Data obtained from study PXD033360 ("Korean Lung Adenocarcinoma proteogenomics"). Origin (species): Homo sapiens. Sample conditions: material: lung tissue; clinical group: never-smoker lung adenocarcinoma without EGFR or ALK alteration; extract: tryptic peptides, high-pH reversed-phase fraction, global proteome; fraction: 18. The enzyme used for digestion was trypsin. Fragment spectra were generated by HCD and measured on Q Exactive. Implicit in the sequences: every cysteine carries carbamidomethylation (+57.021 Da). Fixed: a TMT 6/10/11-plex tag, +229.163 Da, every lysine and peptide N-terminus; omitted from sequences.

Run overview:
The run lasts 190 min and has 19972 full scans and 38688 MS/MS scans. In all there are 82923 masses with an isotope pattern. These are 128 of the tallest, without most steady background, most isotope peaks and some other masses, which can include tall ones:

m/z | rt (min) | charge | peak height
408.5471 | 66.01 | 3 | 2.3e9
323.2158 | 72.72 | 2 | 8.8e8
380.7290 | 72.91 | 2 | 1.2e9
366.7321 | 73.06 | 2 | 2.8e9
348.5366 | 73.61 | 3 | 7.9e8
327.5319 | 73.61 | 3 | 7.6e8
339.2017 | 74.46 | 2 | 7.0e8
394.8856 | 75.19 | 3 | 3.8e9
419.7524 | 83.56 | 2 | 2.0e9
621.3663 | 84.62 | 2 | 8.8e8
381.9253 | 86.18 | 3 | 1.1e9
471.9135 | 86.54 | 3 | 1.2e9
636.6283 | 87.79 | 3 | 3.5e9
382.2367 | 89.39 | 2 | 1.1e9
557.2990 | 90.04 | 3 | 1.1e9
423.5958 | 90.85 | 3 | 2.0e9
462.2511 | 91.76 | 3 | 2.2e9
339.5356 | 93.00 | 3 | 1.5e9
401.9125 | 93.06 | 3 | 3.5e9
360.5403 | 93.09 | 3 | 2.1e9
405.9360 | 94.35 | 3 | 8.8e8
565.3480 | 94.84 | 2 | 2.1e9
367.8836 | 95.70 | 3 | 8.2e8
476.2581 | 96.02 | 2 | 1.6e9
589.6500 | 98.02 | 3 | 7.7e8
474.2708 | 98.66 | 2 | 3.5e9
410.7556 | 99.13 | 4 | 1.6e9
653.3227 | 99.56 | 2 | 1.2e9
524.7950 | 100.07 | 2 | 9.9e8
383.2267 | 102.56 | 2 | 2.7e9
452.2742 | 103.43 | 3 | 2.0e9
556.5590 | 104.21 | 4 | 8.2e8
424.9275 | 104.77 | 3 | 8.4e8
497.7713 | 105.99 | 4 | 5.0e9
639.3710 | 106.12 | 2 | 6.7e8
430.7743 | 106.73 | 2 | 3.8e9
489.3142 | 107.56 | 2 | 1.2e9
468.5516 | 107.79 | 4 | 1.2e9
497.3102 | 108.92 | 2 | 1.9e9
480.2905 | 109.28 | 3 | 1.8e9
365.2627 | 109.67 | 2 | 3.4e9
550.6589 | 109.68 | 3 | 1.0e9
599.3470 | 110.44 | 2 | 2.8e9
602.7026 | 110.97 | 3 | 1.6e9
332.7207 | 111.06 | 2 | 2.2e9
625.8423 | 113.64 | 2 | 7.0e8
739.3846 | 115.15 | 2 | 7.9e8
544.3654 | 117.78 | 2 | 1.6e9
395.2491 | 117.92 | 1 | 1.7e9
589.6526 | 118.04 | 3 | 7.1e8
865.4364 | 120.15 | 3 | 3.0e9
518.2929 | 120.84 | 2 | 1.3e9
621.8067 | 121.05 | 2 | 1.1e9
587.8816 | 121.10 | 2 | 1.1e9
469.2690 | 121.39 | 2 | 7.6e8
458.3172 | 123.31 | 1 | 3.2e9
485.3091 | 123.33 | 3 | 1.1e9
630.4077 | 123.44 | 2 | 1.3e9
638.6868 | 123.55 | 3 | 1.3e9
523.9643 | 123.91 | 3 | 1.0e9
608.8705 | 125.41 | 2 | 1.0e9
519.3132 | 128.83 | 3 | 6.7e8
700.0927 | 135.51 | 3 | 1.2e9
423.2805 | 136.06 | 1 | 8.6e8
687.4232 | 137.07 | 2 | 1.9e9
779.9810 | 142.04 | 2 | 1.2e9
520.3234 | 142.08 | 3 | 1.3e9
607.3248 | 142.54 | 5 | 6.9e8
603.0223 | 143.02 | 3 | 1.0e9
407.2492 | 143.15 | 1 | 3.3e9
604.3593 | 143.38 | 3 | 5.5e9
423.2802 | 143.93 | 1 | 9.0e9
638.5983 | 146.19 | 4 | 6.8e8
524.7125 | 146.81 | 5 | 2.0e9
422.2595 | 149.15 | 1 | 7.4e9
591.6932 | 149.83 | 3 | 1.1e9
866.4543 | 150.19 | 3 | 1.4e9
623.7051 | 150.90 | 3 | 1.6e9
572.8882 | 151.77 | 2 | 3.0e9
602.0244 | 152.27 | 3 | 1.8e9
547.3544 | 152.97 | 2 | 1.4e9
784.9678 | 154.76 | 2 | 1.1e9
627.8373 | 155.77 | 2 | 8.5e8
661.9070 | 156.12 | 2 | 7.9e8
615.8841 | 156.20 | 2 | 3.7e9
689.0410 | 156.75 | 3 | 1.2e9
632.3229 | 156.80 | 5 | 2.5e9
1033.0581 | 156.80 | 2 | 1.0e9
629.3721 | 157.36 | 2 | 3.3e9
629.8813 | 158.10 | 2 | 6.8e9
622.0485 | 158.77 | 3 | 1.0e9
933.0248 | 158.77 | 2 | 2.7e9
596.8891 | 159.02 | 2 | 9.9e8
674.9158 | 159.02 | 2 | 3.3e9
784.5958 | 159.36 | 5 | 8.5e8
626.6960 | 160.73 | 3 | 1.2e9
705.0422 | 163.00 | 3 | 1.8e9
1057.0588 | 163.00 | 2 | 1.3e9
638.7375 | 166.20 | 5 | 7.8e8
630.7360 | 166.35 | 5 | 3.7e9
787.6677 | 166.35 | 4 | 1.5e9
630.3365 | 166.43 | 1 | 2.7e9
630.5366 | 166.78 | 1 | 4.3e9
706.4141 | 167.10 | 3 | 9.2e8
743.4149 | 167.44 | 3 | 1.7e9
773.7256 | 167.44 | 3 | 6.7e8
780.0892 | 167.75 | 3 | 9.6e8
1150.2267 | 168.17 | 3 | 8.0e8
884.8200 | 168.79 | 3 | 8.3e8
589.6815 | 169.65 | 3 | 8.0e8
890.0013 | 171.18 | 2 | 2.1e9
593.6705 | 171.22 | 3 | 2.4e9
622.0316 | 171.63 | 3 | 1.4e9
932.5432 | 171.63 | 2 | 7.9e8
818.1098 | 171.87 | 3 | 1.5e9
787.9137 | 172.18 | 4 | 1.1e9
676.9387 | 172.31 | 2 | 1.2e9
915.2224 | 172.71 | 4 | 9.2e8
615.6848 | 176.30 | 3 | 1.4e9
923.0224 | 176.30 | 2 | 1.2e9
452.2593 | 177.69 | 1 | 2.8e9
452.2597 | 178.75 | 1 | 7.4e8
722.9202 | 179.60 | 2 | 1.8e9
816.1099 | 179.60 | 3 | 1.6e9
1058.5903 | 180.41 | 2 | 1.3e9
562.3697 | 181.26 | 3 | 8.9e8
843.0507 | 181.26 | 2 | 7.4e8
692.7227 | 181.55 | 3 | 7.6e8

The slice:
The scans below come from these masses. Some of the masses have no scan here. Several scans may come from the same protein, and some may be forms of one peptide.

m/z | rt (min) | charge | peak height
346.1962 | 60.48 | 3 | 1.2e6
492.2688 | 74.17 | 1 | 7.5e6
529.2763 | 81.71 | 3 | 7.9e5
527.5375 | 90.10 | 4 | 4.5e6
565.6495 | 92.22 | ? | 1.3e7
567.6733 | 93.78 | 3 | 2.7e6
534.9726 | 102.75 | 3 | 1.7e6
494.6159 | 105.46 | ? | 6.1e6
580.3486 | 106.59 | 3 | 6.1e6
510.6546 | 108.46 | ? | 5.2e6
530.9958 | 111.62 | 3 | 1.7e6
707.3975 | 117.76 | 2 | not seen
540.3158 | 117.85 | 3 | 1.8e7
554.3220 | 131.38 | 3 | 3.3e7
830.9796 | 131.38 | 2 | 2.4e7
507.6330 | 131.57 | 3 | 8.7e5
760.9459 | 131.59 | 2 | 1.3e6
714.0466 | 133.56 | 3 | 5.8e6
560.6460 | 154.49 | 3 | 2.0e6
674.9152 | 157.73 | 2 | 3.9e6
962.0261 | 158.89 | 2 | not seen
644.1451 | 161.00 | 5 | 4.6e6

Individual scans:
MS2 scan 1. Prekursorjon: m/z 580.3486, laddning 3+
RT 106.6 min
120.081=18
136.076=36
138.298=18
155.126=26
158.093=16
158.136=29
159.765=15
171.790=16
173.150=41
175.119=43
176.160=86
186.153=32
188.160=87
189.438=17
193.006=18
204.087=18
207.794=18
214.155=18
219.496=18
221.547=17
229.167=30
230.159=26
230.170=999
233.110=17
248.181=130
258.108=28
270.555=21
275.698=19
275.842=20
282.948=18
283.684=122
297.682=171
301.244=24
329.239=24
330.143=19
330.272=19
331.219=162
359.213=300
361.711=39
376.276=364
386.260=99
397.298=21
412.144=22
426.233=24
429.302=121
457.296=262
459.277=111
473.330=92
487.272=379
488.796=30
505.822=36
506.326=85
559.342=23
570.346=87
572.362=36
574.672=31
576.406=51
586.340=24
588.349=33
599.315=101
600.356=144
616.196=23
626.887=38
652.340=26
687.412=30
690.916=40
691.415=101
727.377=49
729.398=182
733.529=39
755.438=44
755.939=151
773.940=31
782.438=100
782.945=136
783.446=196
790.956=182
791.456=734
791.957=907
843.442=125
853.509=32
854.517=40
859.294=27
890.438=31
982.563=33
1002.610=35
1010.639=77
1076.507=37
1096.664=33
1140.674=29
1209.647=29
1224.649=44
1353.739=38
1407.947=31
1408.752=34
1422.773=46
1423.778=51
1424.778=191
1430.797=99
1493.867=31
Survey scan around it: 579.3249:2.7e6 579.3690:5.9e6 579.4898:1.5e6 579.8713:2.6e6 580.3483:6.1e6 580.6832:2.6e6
Sequences that fit:
  EQIENYKK, probability 99%
Ions assigned: 230.170 whole tag, 487.272 b2+, 376.276 y1+, 359.213 b1+, 729.398 b4+, 331.219 a1+, 600.356 b3+, 843.442 b5+, 459.277 a2+, 570.346 y5++, 1010.639 y4+, 690.916 y7++, 733.529 y2+, 626.887 y6++, 505.822 y4++, 572.362 a3+, 136.076 imm Y, 574.672 precursor-NH3+++

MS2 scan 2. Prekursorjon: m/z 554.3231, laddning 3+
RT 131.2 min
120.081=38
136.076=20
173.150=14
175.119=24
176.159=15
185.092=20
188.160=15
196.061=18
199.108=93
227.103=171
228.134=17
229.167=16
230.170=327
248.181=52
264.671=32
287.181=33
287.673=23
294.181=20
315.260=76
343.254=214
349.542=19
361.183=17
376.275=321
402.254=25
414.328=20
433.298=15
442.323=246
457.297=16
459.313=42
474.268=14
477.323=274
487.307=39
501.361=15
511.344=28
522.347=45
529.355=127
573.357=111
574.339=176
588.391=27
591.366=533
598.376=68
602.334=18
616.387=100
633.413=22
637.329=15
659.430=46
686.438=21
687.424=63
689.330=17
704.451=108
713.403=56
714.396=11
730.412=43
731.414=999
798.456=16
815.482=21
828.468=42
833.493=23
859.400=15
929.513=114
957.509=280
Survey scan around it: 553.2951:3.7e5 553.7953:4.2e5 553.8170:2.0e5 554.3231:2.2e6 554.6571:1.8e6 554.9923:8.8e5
Sequences that fit:
  LVSSDPEINTK, probability 99%
Ions assigned: 731.414 b5+, 591.366 y3+, 230.170 whole tag, 376.275 y1+, 957.509 b7+, 477.323 y2+, 442.323 b2+, 343.254 b1+, 574.339 y3-NH3+, 227.103 internal PE, 529.355 b3+, 929.513 a7+, 573.357 y3-H2O+, 704.451 y4+, 616.387 b4+, 199.108 internal PE-CO, 315.260 a1+, 598.376 b4-H2O+, 687.424 y4-NH3+, 713.403 b5-H2O+, 459.313 y2-H2O+, 828.468 b6+, 287.181 y3-H2O++, 511.344 b3-H2O+, 588.391 a4+, 287.673 y3-NH3++, 833.493 y5+, 815.482 y5-H2O+, 686.438 y4-H2O+, 414.328 a2+, 228.134 internal IN, 501.361 a3+

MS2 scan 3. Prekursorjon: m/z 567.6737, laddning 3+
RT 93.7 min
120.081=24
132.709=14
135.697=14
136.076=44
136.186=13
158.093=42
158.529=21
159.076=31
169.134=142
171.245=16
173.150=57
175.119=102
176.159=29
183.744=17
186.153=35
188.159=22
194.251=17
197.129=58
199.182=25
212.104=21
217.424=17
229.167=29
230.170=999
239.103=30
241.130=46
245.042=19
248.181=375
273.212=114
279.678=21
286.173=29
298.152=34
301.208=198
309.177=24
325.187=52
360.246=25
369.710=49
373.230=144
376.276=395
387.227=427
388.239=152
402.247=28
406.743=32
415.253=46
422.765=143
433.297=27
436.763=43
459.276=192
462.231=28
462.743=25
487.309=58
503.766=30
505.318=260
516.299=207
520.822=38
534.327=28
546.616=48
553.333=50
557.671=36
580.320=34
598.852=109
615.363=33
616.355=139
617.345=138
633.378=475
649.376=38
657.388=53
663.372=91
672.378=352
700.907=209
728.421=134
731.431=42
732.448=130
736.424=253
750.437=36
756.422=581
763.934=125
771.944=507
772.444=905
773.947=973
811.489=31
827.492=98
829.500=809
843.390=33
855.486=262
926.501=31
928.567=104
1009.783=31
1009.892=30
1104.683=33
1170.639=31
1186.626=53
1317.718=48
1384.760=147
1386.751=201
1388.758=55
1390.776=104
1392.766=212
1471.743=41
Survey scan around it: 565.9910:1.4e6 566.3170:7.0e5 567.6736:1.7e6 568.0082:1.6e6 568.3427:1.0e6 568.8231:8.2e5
Sequences that fit:
  ASAGTRVPVQEK, probability 99%
Ions assigned: 230.170 whole tag, 829.500 y5+, 756.422 b6-NH3+, 633.378 y3+, 387.227 b6++, 376.276 y1+, 855.486 b7-NH3+, 505.318 y2+, 700.907 y11++, 516.299 b4+, 301.208 b1+, 459.276 b3+, 388.239 b2+, 169.134 internal VP-CO, 616.355 y3-NH3+, 617.345 b5+, 732.448 y4+, 273.212 a1+, 598.852 b10++, 928.567 y6+, 663.372 b11++, 197.129 internal VP, 487.309 y2-H2O+, 657.388 y10++, 325.187 internal PVQ, 415.253 y5++, 436.763 b7++, 615.363 y3-H2O+, 406.743 y5-NH3++, 811.489 y5-H2O+, 159.076 internal SA, 534.327 y7-NH3++, 360.246 a2+

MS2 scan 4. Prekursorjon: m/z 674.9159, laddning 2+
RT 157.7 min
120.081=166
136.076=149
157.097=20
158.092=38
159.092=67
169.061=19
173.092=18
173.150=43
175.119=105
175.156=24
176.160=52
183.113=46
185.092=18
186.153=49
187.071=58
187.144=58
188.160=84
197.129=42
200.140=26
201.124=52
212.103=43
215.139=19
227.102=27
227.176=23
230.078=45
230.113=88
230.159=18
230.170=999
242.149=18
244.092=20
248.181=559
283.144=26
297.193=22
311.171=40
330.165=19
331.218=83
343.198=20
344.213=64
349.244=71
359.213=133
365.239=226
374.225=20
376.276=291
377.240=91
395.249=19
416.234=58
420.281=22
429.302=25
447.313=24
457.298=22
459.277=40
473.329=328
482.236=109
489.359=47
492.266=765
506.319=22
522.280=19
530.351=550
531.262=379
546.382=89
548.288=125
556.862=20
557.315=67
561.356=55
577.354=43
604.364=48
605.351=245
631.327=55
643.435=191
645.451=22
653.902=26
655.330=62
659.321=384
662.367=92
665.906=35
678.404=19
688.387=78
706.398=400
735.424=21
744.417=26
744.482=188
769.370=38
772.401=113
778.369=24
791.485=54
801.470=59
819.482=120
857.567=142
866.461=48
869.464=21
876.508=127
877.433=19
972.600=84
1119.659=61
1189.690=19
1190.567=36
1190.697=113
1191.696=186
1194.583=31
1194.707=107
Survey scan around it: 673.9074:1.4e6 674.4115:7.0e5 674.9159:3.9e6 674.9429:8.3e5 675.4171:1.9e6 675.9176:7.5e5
Sequences that fit:
  FDITIGPK, probability 99%
Ions assigned: 230.170 whole tag, 492.266 b2+, 530.351 y3+, 706.398 b4+, 473.329 y2+, 376.276 y1+, 605.351 b3+, 643.435 y4+, 744.482 y5+, 120.081 imm F, 857.567 y6+, 876.508 b6+, 819.482 b5+, 377.240 b1+, 972.600 y7+, 688.387 b4-H2O+, 349.244 a1+, 801.470 b5-H2O+, 791.485 a5+, 577.354 a3+, 665.906 precursor-H2O++, 420.281 y6-H2O++, 330.165 internal DIT, 678.404 a4+

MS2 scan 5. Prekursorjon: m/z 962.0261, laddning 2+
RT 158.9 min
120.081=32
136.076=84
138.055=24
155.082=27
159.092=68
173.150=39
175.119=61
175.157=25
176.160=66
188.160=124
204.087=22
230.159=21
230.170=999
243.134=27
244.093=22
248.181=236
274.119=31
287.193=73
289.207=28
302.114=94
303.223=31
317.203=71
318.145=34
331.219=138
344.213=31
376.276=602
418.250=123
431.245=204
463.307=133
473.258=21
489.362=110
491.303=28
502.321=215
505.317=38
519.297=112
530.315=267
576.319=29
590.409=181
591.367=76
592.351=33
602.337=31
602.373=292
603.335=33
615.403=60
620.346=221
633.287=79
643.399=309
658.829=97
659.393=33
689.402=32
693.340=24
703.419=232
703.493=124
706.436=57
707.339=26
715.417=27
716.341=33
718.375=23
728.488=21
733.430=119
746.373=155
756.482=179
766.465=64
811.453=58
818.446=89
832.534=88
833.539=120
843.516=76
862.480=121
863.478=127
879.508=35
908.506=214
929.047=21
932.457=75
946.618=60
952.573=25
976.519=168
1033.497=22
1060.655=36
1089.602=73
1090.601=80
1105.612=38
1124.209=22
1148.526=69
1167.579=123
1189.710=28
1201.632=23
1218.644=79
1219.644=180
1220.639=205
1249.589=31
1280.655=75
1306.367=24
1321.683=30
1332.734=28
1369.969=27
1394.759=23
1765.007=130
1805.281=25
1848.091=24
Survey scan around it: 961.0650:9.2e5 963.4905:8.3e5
Sequences that fit:
  SNVLLSFDDTPEK, probability 99%
Ions assigned: 230.170 whole tag, 376.276 y1+, 643.399 b4+, 602.373 y3+, 530.315 b3+, 703.419 y4+, 502.321 a3+, 1220.639 b9+, 431.245 b2+, 756.482 b5+, 1167.579 y8+, 818.446 y5+, 843.516 b6+, 1280.655 y9+, 317.203 b1+, 615.403 a4+, 505.317 y2+, 1105.612 b8+, 120.081 imm F, 1321.683 b10+, 289.207 a1+, 728.488 a5+

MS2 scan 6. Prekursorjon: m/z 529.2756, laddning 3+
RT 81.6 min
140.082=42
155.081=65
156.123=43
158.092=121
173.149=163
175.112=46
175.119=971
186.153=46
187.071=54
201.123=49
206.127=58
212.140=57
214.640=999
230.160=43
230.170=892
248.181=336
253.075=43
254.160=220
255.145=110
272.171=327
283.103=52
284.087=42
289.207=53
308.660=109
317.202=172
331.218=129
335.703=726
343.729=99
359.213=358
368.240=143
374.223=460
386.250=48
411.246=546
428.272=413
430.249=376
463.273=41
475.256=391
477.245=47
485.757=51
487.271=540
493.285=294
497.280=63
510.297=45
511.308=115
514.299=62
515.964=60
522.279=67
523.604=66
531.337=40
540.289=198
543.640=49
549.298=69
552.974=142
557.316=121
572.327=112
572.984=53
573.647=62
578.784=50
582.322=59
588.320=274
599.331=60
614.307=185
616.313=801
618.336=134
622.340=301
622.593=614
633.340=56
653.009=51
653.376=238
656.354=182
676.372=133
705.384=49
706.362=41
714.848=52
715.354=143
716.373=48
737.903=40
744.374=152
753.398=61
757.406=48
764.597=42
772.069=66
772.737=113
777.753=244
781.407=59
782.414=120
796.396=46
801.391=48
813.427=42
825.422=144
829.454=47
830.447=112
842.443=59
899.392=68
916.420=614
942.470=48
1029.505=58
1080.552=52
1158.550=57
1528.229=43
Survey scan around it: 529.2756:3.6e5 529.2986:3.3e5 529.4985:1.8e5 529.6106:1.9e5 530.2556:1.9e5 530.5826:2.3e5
Sequences that fit:
  EAGEQGDIEPRR, probability 99%
Ions assigned: 214.640 y3++, 175.119 y1+, 230.170 whole tag, 616.313 b4+, 335.703 y5++, 916.420 b7+, 411.246 y3-NH3+, 487.271 b3+, 428.272 y3+, 430.249 b2+, 359.213 b1+, 588.320 a4+, 653.376 y5-NH3+, 254.160 internal PR, 540.289 y4-NH3+, 614.307 y11++, 744.374 b5+, 825.422 y7-NH3+, 331.218 y2+, 158.092 y1-NH3+, 557.316 y4+, 899.392 b7-NH3+, 523.604 precursor-NH3+++, 842.443 y7+, 206.127 y3-NH3++, 1029.505 b8+, 1158.550 b9+, 187.071 internal GE, 485.757 y8++, 578.784 y10++, 716.373 a5+, 801.391 b6+, 477.245 y8-NH3++

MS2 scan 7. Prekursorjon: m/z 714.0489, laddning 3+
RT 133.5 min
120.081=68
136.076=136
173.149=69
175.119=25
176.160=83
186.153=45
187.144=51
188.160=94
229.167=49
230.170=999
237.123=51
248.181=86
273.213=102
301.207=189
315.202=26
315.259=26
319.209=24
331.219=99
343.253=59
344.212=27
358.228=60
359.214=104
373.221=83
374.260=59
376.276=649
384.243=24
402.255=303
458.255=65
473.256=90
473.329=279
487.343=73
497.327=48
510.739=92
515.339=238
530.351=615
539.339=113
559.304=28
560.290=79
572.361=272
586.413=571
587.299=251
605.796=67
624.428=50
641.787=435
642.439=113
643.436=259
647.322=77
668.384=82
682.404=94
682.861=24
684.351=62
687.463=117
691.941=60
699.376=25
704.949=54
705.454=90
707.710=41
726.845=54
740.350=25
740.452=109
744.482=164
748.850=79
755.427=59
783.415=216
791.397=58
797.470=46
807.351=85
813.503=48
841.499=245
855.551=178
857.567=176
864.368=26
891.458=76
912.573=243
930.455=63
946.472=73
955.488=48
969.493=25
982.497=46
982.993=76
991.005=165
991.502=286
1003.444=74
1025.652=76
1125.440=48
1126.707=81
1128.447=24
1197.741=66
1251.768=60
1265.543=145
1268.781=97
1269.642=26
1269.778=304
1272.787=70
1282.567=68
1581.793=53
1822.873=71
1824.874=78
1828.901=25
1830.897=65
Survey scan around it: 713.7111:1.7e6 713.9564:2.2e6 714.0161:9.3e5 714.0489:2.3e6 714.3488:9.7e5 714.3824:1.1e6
Sequences that fit:
  ENSSCGRFDITIGPK with an M+1 precursor, probability 99%
Ions assigned: 230.170 whole tag, 376.276 y1+, 530.351 y3+, 641.787 b9++, 473.329 y2+, 643.436 y4+, 857.567 y6+, 744.482 y5+, 1265.543 b9-NH3+, 359.214 b1+, 331.219 a1+, 510.739 b7++, 473.256 b2+, 807.351 b5+, 748.850 b11++, 560.290 b3+, 647.322 b4+, 1003.444 b7-NH3+, 120.081 imm F, 1282.567 b9+, 707.710 precursor-H2O+++, 864.368 b6+

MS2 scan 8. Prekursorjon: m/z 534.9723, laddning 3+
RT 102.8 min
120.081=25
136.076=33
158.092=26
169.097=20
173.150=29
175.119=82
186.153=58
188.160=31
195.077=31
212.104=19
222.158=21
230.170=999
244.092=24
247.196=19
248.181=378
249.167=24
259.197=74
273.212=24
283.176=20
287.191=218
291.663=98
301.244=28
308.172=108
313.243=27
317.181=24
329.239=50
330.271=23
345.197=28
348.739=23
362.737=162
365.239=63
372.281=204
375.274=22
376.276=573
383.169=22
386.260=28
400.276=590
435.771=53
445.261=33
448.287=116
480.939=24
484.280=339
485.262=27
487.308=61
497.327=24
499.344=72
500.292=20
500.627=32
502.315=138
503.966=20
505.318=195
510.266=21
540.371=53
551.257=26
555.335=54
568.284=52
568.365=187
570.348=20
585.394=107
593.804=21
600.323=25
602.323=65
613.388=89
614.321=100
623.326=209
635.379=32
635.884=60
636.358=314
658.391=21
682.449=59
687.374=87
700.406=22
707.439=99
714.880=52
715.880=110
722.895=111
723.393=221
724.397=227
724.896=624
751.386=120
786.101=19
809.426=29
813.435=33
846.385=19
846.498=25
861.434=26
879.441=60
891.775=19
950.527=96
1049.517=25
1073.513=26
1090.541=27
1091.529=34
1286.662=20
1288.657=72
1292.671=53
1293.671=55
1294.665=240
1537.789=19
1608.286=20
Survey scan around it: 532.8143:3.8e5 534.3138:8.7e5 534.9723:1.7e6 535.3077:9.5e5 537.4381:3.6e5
Sequences that fit:
  GLPARQDMEK, probability 99%
Ions assigned: 230.170 whole tag, 400.276 b2+, 376.276 y1+, 484.280 b7++, 636.358 y3+, 287.191 b1+, 372.281 a2+, 505.318 y2+, 568.365 b4+, 362.737 b5++, 751.386 y4+, 614.321 b9++, 707.439 b5-NH3+, 950.527 b7-NH3+, 259.197 a1+, 602.323 y8++, 487.308 y2-H2O+, 879.441 y5+, 540.371 a4+, 568.284 internal PARQD, 861.434 y5-H2O+, 497.327 b3+, 593.804 y8-NH3++

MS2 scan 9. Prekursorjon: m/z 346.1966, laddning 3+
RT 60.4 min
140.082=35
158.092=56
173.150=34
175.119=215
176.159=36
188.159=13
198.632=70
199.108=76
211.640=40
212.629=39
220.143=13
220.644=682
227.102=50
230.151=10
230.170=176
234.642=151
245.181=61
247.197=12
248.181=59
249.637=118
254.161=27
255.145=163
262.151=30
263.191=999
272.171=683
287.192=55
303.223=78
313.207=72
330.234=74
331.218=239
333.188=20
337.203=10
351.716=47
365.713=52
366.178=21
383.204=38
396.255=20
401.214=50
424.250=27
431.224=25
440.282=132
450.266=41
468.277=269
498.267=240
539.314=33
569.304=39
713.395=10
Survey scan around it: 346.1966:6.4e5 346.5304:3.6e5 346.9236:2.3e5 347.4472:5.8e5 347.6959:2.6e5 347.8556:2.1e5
Sequences that fit:
  THAPEPR, probability 99%
Ions assigned: 272.171 y2+, 468.277 b2+, 498.267 y4+, 331.218 b1+, 175.119 y1+, 230.170 whole tag, 255.145 y2-NH3+, 234.642 b2++, 440.282 a2+, 249.637 y4++, 303.223 a1+, 199.108 internal PE-CO, 158.092 y1-NH3+, 227.102 internal PE, 401.214 y3+, 450.266 b2-H2O+, 569.304 y5+, 383.204 b5++, 539.314 b3+, 254.161 y2-H2O+

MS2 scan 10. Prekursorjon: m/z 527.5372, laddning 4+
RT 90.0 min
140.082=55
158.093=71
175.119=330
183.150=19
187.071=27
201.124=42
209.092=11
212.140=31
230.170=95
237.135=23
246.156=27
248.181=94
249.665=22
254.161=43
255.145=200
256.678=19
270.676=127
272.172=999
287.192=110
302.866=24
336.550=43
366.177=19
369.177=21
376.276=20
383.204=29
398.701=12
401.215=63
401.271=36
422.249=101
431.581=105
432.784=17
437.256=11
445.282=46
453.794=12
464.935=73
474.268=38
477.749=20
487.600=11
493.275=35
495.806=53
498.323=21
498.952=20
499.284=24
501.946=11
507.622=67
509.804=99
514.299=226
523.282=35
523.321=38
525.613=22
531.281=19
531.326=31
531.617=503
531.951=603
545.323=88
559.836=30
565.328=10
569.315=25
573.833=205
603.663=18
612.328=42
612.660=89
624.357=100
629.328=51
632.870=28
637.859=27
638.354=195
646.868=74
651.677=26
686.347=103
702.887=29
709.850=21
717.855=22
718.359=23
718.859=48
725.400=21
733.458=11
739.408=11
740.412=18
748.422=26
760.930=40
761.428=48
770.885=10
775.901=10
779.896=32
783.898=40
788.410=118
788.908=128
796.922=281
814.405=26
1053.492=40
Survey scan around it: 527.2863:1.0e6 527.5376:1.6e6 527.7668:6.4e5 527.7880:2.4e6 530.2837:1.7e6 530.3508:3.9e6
Sequences that fit:
  GPRPIREAGEQGDIEPR with an M+1 precursor, probability 99%
Ions assigned: 272.172 y2+, 531.951 b13+++ isotope, 531.617 b13+++, 175.119 y1+, 796.922 b13++, 514.299 y4+, 573.833 b9-NH3++, 255.145 y2-NH3+, 638.354 b10-NH3++, 788.908 b13-NH3++ isotope, 270.676 b3++, 788.410 b13-NH3++, 287.192 b1+, 431.581 b10+++, 686.347 y6+, 509.804 b7-NH3++, 230.170 whole tag, 612.660 b15+++ isotope, 545.323 b8-NH3++, 646.868 b10++, 158.093 y1-NH3+, 401.215 y3+, 629.328 y5+, 445.282 b6-NH3++, 254.161 y2-H2O+, 612.328 b15+++, 1053.492 y10-H2O+, 783.898 y14++, 474.268 b11+++, 523.321 b3-NH3+, 493.275 b12+++, 383.204 y3-H2O+, 187.071 internal GE, 637.859 b10-H2O++, 814.405 y7+, 569.315 b14+++, 302.866 b6+++, 398.701 y7-H2O++, 453.794 b6++, 739.408 b12++, 733.458 b5-NH3+

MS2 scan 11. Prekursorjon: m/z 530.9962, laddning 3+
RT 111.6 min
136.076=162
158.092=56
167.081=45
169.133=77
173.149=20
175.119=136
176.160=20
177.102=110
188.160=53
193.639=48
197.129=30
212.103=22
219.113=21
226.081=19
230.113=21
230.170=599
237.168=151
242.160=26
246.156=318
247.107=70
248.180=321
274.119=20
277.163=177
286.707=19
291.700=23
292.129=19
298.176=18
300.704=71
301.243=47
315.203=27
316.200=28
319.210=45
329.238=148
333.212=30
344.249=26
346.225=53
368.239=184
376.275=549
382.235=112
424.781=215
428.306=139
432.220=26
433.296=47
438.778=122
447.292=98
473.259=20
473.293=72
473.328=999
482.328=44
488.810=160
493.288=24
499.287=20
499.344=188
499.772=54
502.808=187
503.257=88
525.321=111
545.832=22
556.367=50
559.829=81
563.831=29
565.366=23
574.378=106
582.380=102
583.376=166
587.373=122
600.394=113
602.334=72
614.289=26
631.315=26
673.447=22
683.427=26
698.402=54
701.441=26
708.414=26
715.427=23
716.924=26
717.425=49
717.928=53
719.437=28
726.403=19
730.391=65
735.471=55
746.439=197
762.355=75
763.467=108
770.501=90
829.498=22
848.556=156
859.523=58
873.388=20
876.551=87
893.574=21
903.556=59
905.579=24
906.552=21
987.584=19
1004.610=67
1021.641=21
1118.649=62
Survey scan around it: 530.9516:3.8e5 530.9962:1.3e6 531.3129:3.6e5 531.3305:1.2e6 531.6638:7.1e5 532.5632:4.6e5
Sequences that fit:
  RITYLQNPK, probability 99%
Ions assigned: 473.328 y2+, 230.170 whole tag, 376.275 y1+, 746.439 b4-NH3+, 502.808 b6++, 583.376 b3-NH3+, 136.076 imm Y, 848.556 a5+, 237.168 y2++, 438.778 b5++, 587.373 y3+, 382.235 b4++, 525.321 precursor-NH3+++, 763.467 b4+, 876.551 b5+, 559.829 b7++, 300.704 b3++, 1004.610 b6+, 1118.649 b7+, 859.523 b5-NH3+, 735.471 a4+, 698.402 y4-NH3+, 193.639 b1++, 482.328 b2-NH3+, 715.427 y4+, 291.700 b3-H2O++, 212.103 internal NP, 987.584 b6-NH3+

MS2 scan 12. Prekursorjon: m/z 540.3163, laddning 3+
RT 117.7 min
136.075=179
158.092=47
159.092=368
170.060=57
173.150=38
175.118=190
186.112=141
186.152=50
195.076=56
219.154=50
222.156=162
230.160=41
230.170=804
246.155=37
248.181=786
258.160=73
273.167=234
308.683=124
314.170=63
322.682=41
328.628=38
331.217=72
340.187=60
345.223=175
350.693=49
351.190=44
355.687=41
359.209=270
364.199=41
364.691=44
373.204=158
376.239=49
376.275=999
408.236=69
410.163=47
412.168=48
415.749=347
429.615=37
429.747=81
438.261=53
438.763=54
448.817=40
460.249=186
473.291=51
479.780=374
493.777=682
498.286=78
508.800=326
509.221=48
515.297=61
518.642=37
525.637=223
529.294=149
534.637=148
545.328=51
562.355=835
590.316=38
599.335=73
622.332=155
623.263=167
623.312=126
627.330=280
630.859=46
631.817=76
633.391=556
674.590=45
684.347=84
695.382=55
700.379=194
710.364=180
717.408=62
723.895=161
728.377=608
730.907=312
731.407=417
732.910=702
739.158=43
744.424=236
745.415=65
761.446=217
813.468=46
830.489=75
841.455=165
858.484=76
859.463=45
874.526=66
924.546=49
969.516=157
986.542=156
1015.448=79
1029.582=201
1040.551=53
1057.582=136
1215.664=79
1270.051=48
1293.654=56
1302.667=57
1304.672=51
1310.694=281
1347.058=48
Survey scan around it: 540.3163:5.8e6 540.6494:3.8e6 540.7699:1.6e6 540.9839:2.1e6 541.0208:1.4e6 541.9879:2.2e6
Sequences that fit:
  ERETLQAWK, probability 99%
Ions assigned: 376.275 y1+, 562.355 y2+, 230.170 whole tag, 493.777 b6++, 728.377 b4-NH3+, 633.391 y3+, 479.780 y6-NH3++, 159.092 imm W, 627.330 b3-NH3+, 359.209 b1+, 744.424 y4-NH3+, 273.167 y2-NH3++, 761.446 y4+, 1029.582 a7+, 841.455 b5-NH3+, 373.204 b4++, 969.516 b6-NH3+, 986.542 b6+, 622.332 b8++, 529.294 b7++, 534.637 precursor-NH3+++, 1057.582 b7+, 308.683 y3-NH3++, 429.747 b5++, 498.286 b2-NH3+, 858.484 b5+, 830.489 a5+, 258.160 b2++, 331.217 a1+, 874.526 y5+, 314.170 b3-NH3++, 1040.551 b7-NH3+, 545.328 y2-NH3+, 630.859 y8++, 364.691 b4-NH3++, 322.682 b3++, 364.199 b4-H2O++

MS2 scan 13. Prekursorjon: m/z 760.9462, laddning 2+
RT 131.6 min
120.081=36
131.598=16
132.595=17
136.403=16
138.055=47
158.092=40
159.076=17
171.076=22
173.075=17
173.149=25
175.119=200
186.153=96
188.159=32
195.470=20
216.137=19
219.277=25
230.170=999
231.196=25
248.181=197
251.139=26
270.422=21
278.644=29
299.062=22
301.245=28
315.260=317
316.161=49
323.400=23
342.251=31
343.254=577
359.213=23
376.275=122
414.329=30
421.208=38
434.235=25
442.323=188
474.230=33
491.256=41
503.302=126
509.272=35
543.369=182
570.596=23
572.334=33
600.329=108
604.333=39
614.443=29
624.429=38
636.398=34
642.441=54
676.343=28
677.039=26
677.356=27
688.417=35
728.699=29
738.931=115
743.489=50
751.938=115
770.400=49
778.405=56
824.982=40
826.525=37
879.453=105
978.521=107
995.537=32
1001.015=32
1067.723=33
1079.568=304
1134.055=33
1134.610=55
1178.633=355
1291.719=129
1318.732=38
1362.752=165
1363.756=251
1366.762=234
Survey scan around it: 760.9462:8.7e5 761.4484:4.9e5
Sequences that fit:
  LVTVTTSVGTGTR, probability 99%
Ions assigned: 230.170 whole tag, 343.254 b1+, 1178.633 y12+, 315.260 a1+, 1079.568 y11+, 175.119 y1+, 442.323 b2+, 543.369 b3+, 751.938 precursor-H2O++, 978.521 y10+, 879.453 y9+, 778.405 y8+, 642.441 b4+, 743.489 b5+, 316.161 y3-NH3+, 491.256 y5+, 158.092 y1-NH3+, 624.429 b4-H2O+, 826.525 b6-H2O+, 474.230 y5-NH3+, 414.329 a2+, 614.443 a4+, 677.356 y7+, 434.235 y4+, 159.076 internal GT

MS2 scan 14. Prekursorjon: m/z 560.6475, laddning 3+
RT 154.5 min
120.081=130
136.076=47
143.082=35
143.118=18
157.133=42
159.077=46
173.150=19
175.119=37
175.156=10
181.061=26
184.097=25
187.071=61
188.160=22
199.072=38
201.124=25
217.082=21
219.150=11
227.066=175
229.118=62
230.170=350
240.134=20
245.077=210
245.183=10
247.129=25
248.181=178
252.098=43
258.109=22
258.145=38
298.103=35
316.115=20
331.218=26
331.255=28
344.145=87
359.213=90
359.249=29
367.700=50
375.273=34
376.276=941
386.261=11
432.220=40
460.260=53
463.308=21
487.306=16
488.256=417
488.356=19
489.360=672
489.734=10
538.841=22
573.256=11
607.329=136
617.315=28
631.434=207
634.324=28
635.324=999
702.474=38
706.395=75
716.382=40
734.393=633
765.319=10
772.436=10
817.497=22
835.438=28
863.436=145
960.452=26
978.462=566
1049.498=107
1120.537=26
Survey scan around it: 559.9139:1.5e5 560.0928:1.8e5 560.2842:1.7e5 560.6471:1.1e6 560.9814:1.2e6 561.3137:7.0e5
Sequences that fit:
  EEFVEDAAALK, probability 99%
Ions assigned: 635.324 b3+, 376.276 y1+, 489.360 y2+, 734.393 b4+, 978.462 b6+, 488.256 b2+, 230.170 whole tag, 245.077 internal ED, 631.434 y4+, 227.066 internal ED-H2O, 863.436 b5+, 607.329 a3+, 120.081 imm F, 1049.498 b7+, 359.213 b1+, 344.145 internal VED, 706.395 a4+, 229.118 internal VE, 187.071 internal DA, 460.260 a2+, 159.077 internal DA-CO, 716.382 b4-H2O+, 702.474 y5+, 298.103 internal EDA-H2O, 143.082 internal AA, 359.249 y1-NH3+, 835.438 a5+, 617.315 b3-H2O+, 1120.537 b8+, 331.218 a1+, 960.452 b6-H2O+, 201.124 internal VE-CO, 258.109 internal DAA, 817.497 y6+, 217.082 internal ED-CO, 316.115 internal EDA, 245.183 y2++

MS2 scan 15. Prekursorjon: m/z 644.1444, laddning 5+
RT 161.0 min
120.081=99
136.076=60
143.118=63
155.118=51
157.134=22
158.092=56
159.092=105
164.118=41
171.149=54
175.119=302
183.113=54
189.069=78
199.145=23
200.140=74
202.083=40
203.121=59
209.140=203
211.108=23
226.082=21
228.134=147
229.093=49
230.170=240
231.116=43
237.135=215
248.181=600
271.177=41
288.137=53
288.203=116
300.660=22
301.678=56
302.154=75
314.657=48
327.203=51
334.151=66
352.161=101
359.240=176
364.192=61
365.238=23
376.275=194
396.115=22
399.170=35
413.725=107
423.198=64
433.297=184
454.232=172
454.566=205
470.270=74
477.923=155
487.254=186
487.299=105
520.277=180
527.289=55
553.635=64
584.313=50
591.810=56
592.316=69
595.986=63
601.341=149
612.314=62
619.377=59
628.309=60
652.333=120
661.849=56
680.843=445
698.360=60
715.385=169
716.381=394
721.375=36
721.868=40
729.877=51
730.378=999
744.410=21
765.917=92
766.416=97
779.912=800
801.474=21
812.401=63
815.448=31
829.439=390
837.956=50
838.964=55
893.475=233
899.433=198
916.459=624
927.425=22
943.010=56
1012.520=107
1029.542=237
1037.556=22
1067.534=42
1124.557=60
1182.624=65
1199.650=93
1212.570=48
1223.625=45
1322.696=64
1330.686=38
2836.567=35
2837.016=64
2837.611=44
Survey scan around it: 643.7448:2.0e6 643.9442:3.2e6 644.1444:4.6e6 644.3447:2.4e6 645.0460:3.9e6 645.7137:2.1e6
Sequences that fit:
  HVDAHATLNDGVVVQVMGLLSNNNQALR with an M+2 precursor, probability 99%
Ions assigned: 730.378 b12++, 779.912 b13++, 916.459 y8+, 680.843 b11++, 175.119 y1+, 230.170 whole tag, 1029.542 y9+, 893.475 b15++, 454.566 b11+++ isotope, 899.433 y8-NH3+, 487.254 b12+++, 520.277 b13+++, 359.240 y3+, 454.232 b11+++, 715.385 y6+, 601.341 y5+, 228.134 internal LN, 652.333 b10++, 288.203 y2+, 1012.520 y9-NH3+, 487.299 y4+, 1199.650 y11+, 189.069 internal MG, 302.154 internal MGL, 200.140 internal LN-CO, 470.270 y4-NH3+, 592.316 y11-NH3++ isotope, 1182.624 y11-NH3+, 423.198 internal VDAH, 595.986 b15+++, 812.401 y7-NH3+, 698.360 y6-NH3+, 203.121 internal VM-CO, 158.092 y1-NH3+, 591.810 y11-NH3++, 943.010 b16++, 171.149 internal VV-CO, 288.137 internal VMG, 327.203 internal VVQ, 584.313 y5-NH3+, 229.093 internal NN, 231.116 internal VM, 271.177 y2-NH3+, 721.868 b12-NH3++, 202.083 internal SN, 1330.686 y12+, 721.375 b12-H2O++, 199.145 internal VV

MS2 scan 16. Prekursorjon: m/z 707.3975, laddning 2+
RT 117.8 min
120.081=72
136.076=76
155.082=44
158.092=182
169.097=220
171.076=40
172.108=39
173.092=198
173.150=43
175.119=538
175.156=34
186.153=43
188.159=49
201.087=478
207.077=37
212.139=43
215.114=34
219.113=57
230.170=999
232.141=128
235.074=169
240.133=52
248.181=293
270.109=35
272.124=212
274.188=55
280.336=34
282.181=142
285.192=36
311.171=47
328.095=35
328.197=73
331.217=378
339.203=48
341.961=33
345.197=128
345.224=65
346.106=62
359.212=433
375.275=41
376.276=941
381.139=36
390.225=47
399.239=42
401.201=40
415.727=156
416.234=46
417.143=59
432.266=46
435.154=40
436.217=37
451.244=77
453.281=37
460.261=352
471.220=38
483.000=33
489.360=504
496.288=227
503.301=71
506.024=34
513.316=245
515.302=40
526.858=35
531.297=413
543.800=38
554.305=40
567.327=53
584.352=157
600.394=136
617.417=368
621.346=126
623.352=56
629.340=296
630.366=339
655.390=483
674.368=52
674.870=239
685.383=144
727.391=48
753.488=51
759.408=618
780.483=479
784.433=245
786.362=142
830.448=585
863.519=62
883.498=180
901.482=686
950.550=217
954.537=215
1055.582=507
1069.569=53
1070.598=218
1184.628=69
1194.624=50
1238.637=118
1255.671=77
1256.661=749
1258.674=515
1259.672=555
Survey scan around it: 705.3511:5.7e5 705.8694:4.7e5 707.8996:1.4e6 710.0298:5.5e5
Sequences that fit:
  ETAVEAAPALGR, probability 99%
Ions assigned: 230.170 whole tag, 901.482 b7+, 759.408 b5+, 830.448 b6+, 175.119 y1+, 1055.582 y11+, 655.390 y7+, 201.087 internal EA, 359.212 b1+, 531.297 b3+, 331.217 a1+, 460.261 b2+, 630.366 b4+, 784.433 y8+, 513.316 y5+, 496.288 y5-NH3+, 169.097 internal AP, 954.537 y10+, 272.124 internal EAA, 173.092 internal TA, 158.092 y1-NH3+, 883.498 y9+, 584.352 y6+, 282.181 internal PAL, 232.141 y2+, 328.197 y7++, 503.301 a3+, 345.224 y3+, 1069.569 b9+, 567.327 y6-NH3+, 240.133 internal AAP, 339.203 internal PALG, 311.171 internal AAPA, 432.266 a2+, 155.082 internal TA-H2O, 399.239 y4-NH3+, 401.201 internal TAVE, 215.114 y2-NH3+

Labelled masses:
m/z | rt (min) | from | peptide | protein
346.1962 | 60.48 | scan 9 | THAPEPR | SEMA3B
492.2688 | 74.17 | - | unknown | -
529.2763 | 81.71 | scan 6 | EAGEQGDIEPRR | G3BP1
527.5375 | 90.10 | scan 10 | GPRPIREAGEQGDIEPR with an M+1 precursor | G3BP1
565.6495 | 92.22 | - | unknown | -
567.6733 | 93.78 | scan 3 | ASAGTRVPVQEK | TSC2
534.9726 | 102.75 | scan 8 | GLPARQDMEK | RENBP
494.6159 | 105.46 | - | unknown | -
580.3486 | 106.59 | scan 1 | EQIENYKK | FUT8
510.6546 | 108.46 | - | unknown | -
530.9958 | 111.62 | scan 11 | RITYLQNPK | FUT8
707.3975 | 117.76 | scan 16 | ETAVEAAPALGR | SEMA3B
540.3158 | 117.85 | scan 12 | ERETLQAWK | RENBP
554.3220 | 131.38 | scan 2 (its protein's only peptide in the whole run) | LVSSDPEINTK | NUDC (rests on one peptide)
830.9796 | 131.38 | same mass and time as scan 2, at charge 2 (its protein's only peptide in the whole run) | LVSSDPEINTK | NUDC (rests on one peptide)
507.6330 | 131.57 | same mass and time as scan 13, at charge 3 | LVTVTTSVGTGTR | TSC2
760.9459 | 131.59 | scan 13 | LVTVTTSVGTGTR | TSC2
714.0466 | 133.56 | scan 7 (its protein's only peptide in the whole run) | ENSSCGRFDITIGPK with an M+1 precursor | AP3M1 (rests on one peptide)
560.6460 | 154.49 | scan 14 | EEFVEDAAALK | UNC45A
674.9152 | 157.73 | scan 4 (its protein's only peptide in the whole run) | FDITIGPK | AP3M1 (rests on one peptide)
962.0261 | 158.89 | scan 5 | SNVLLSFDDTPEK | TSC2
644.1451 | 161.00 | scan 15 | HVDAHATLNDGVVVQVMGLLSNNNQALR with an M+2 precursor | G3BP1

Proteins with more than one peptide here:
- Scans 1 and 11: 2 peptides of Alpha-(1,6)-fucosyltransferase (FUT8, Q9BYC5). These scans cover residues 95-102 and 194-202 of its 575 residues.
- Scans 3, 5 and 13: 3 peptides of Tuberin (TSC2, P49815). These scans cover residues 918-930, 1066-1078 and 1169-1180 of its 1807 residues.
- Scans 4 and 7: 2 peptides of AP-3 complex subunit mu-1 (AP3M1, Q9Y2T2). These scans cover residues 284-298 of its 418 residues.
- Scans 6, 10 and 15: 3 peptides of Ras GTPase-activating protein-binding protein 1 (G3BP1, Q13283). These scans cover residues 79-106 and 315-332 of its 466 residues.
- Scans 8 and 12: 2 peptides of N-acylglucosamine 2-epimerase (RENBP, P51606). These scans cover residues 4-22 of its 427 residues.
- Scans 9 and 16: 2 peptides of Semaphorin-3B (SEMA3B, Q13214). These scans cover residues 248-259 and 732-738 of its 749 residues.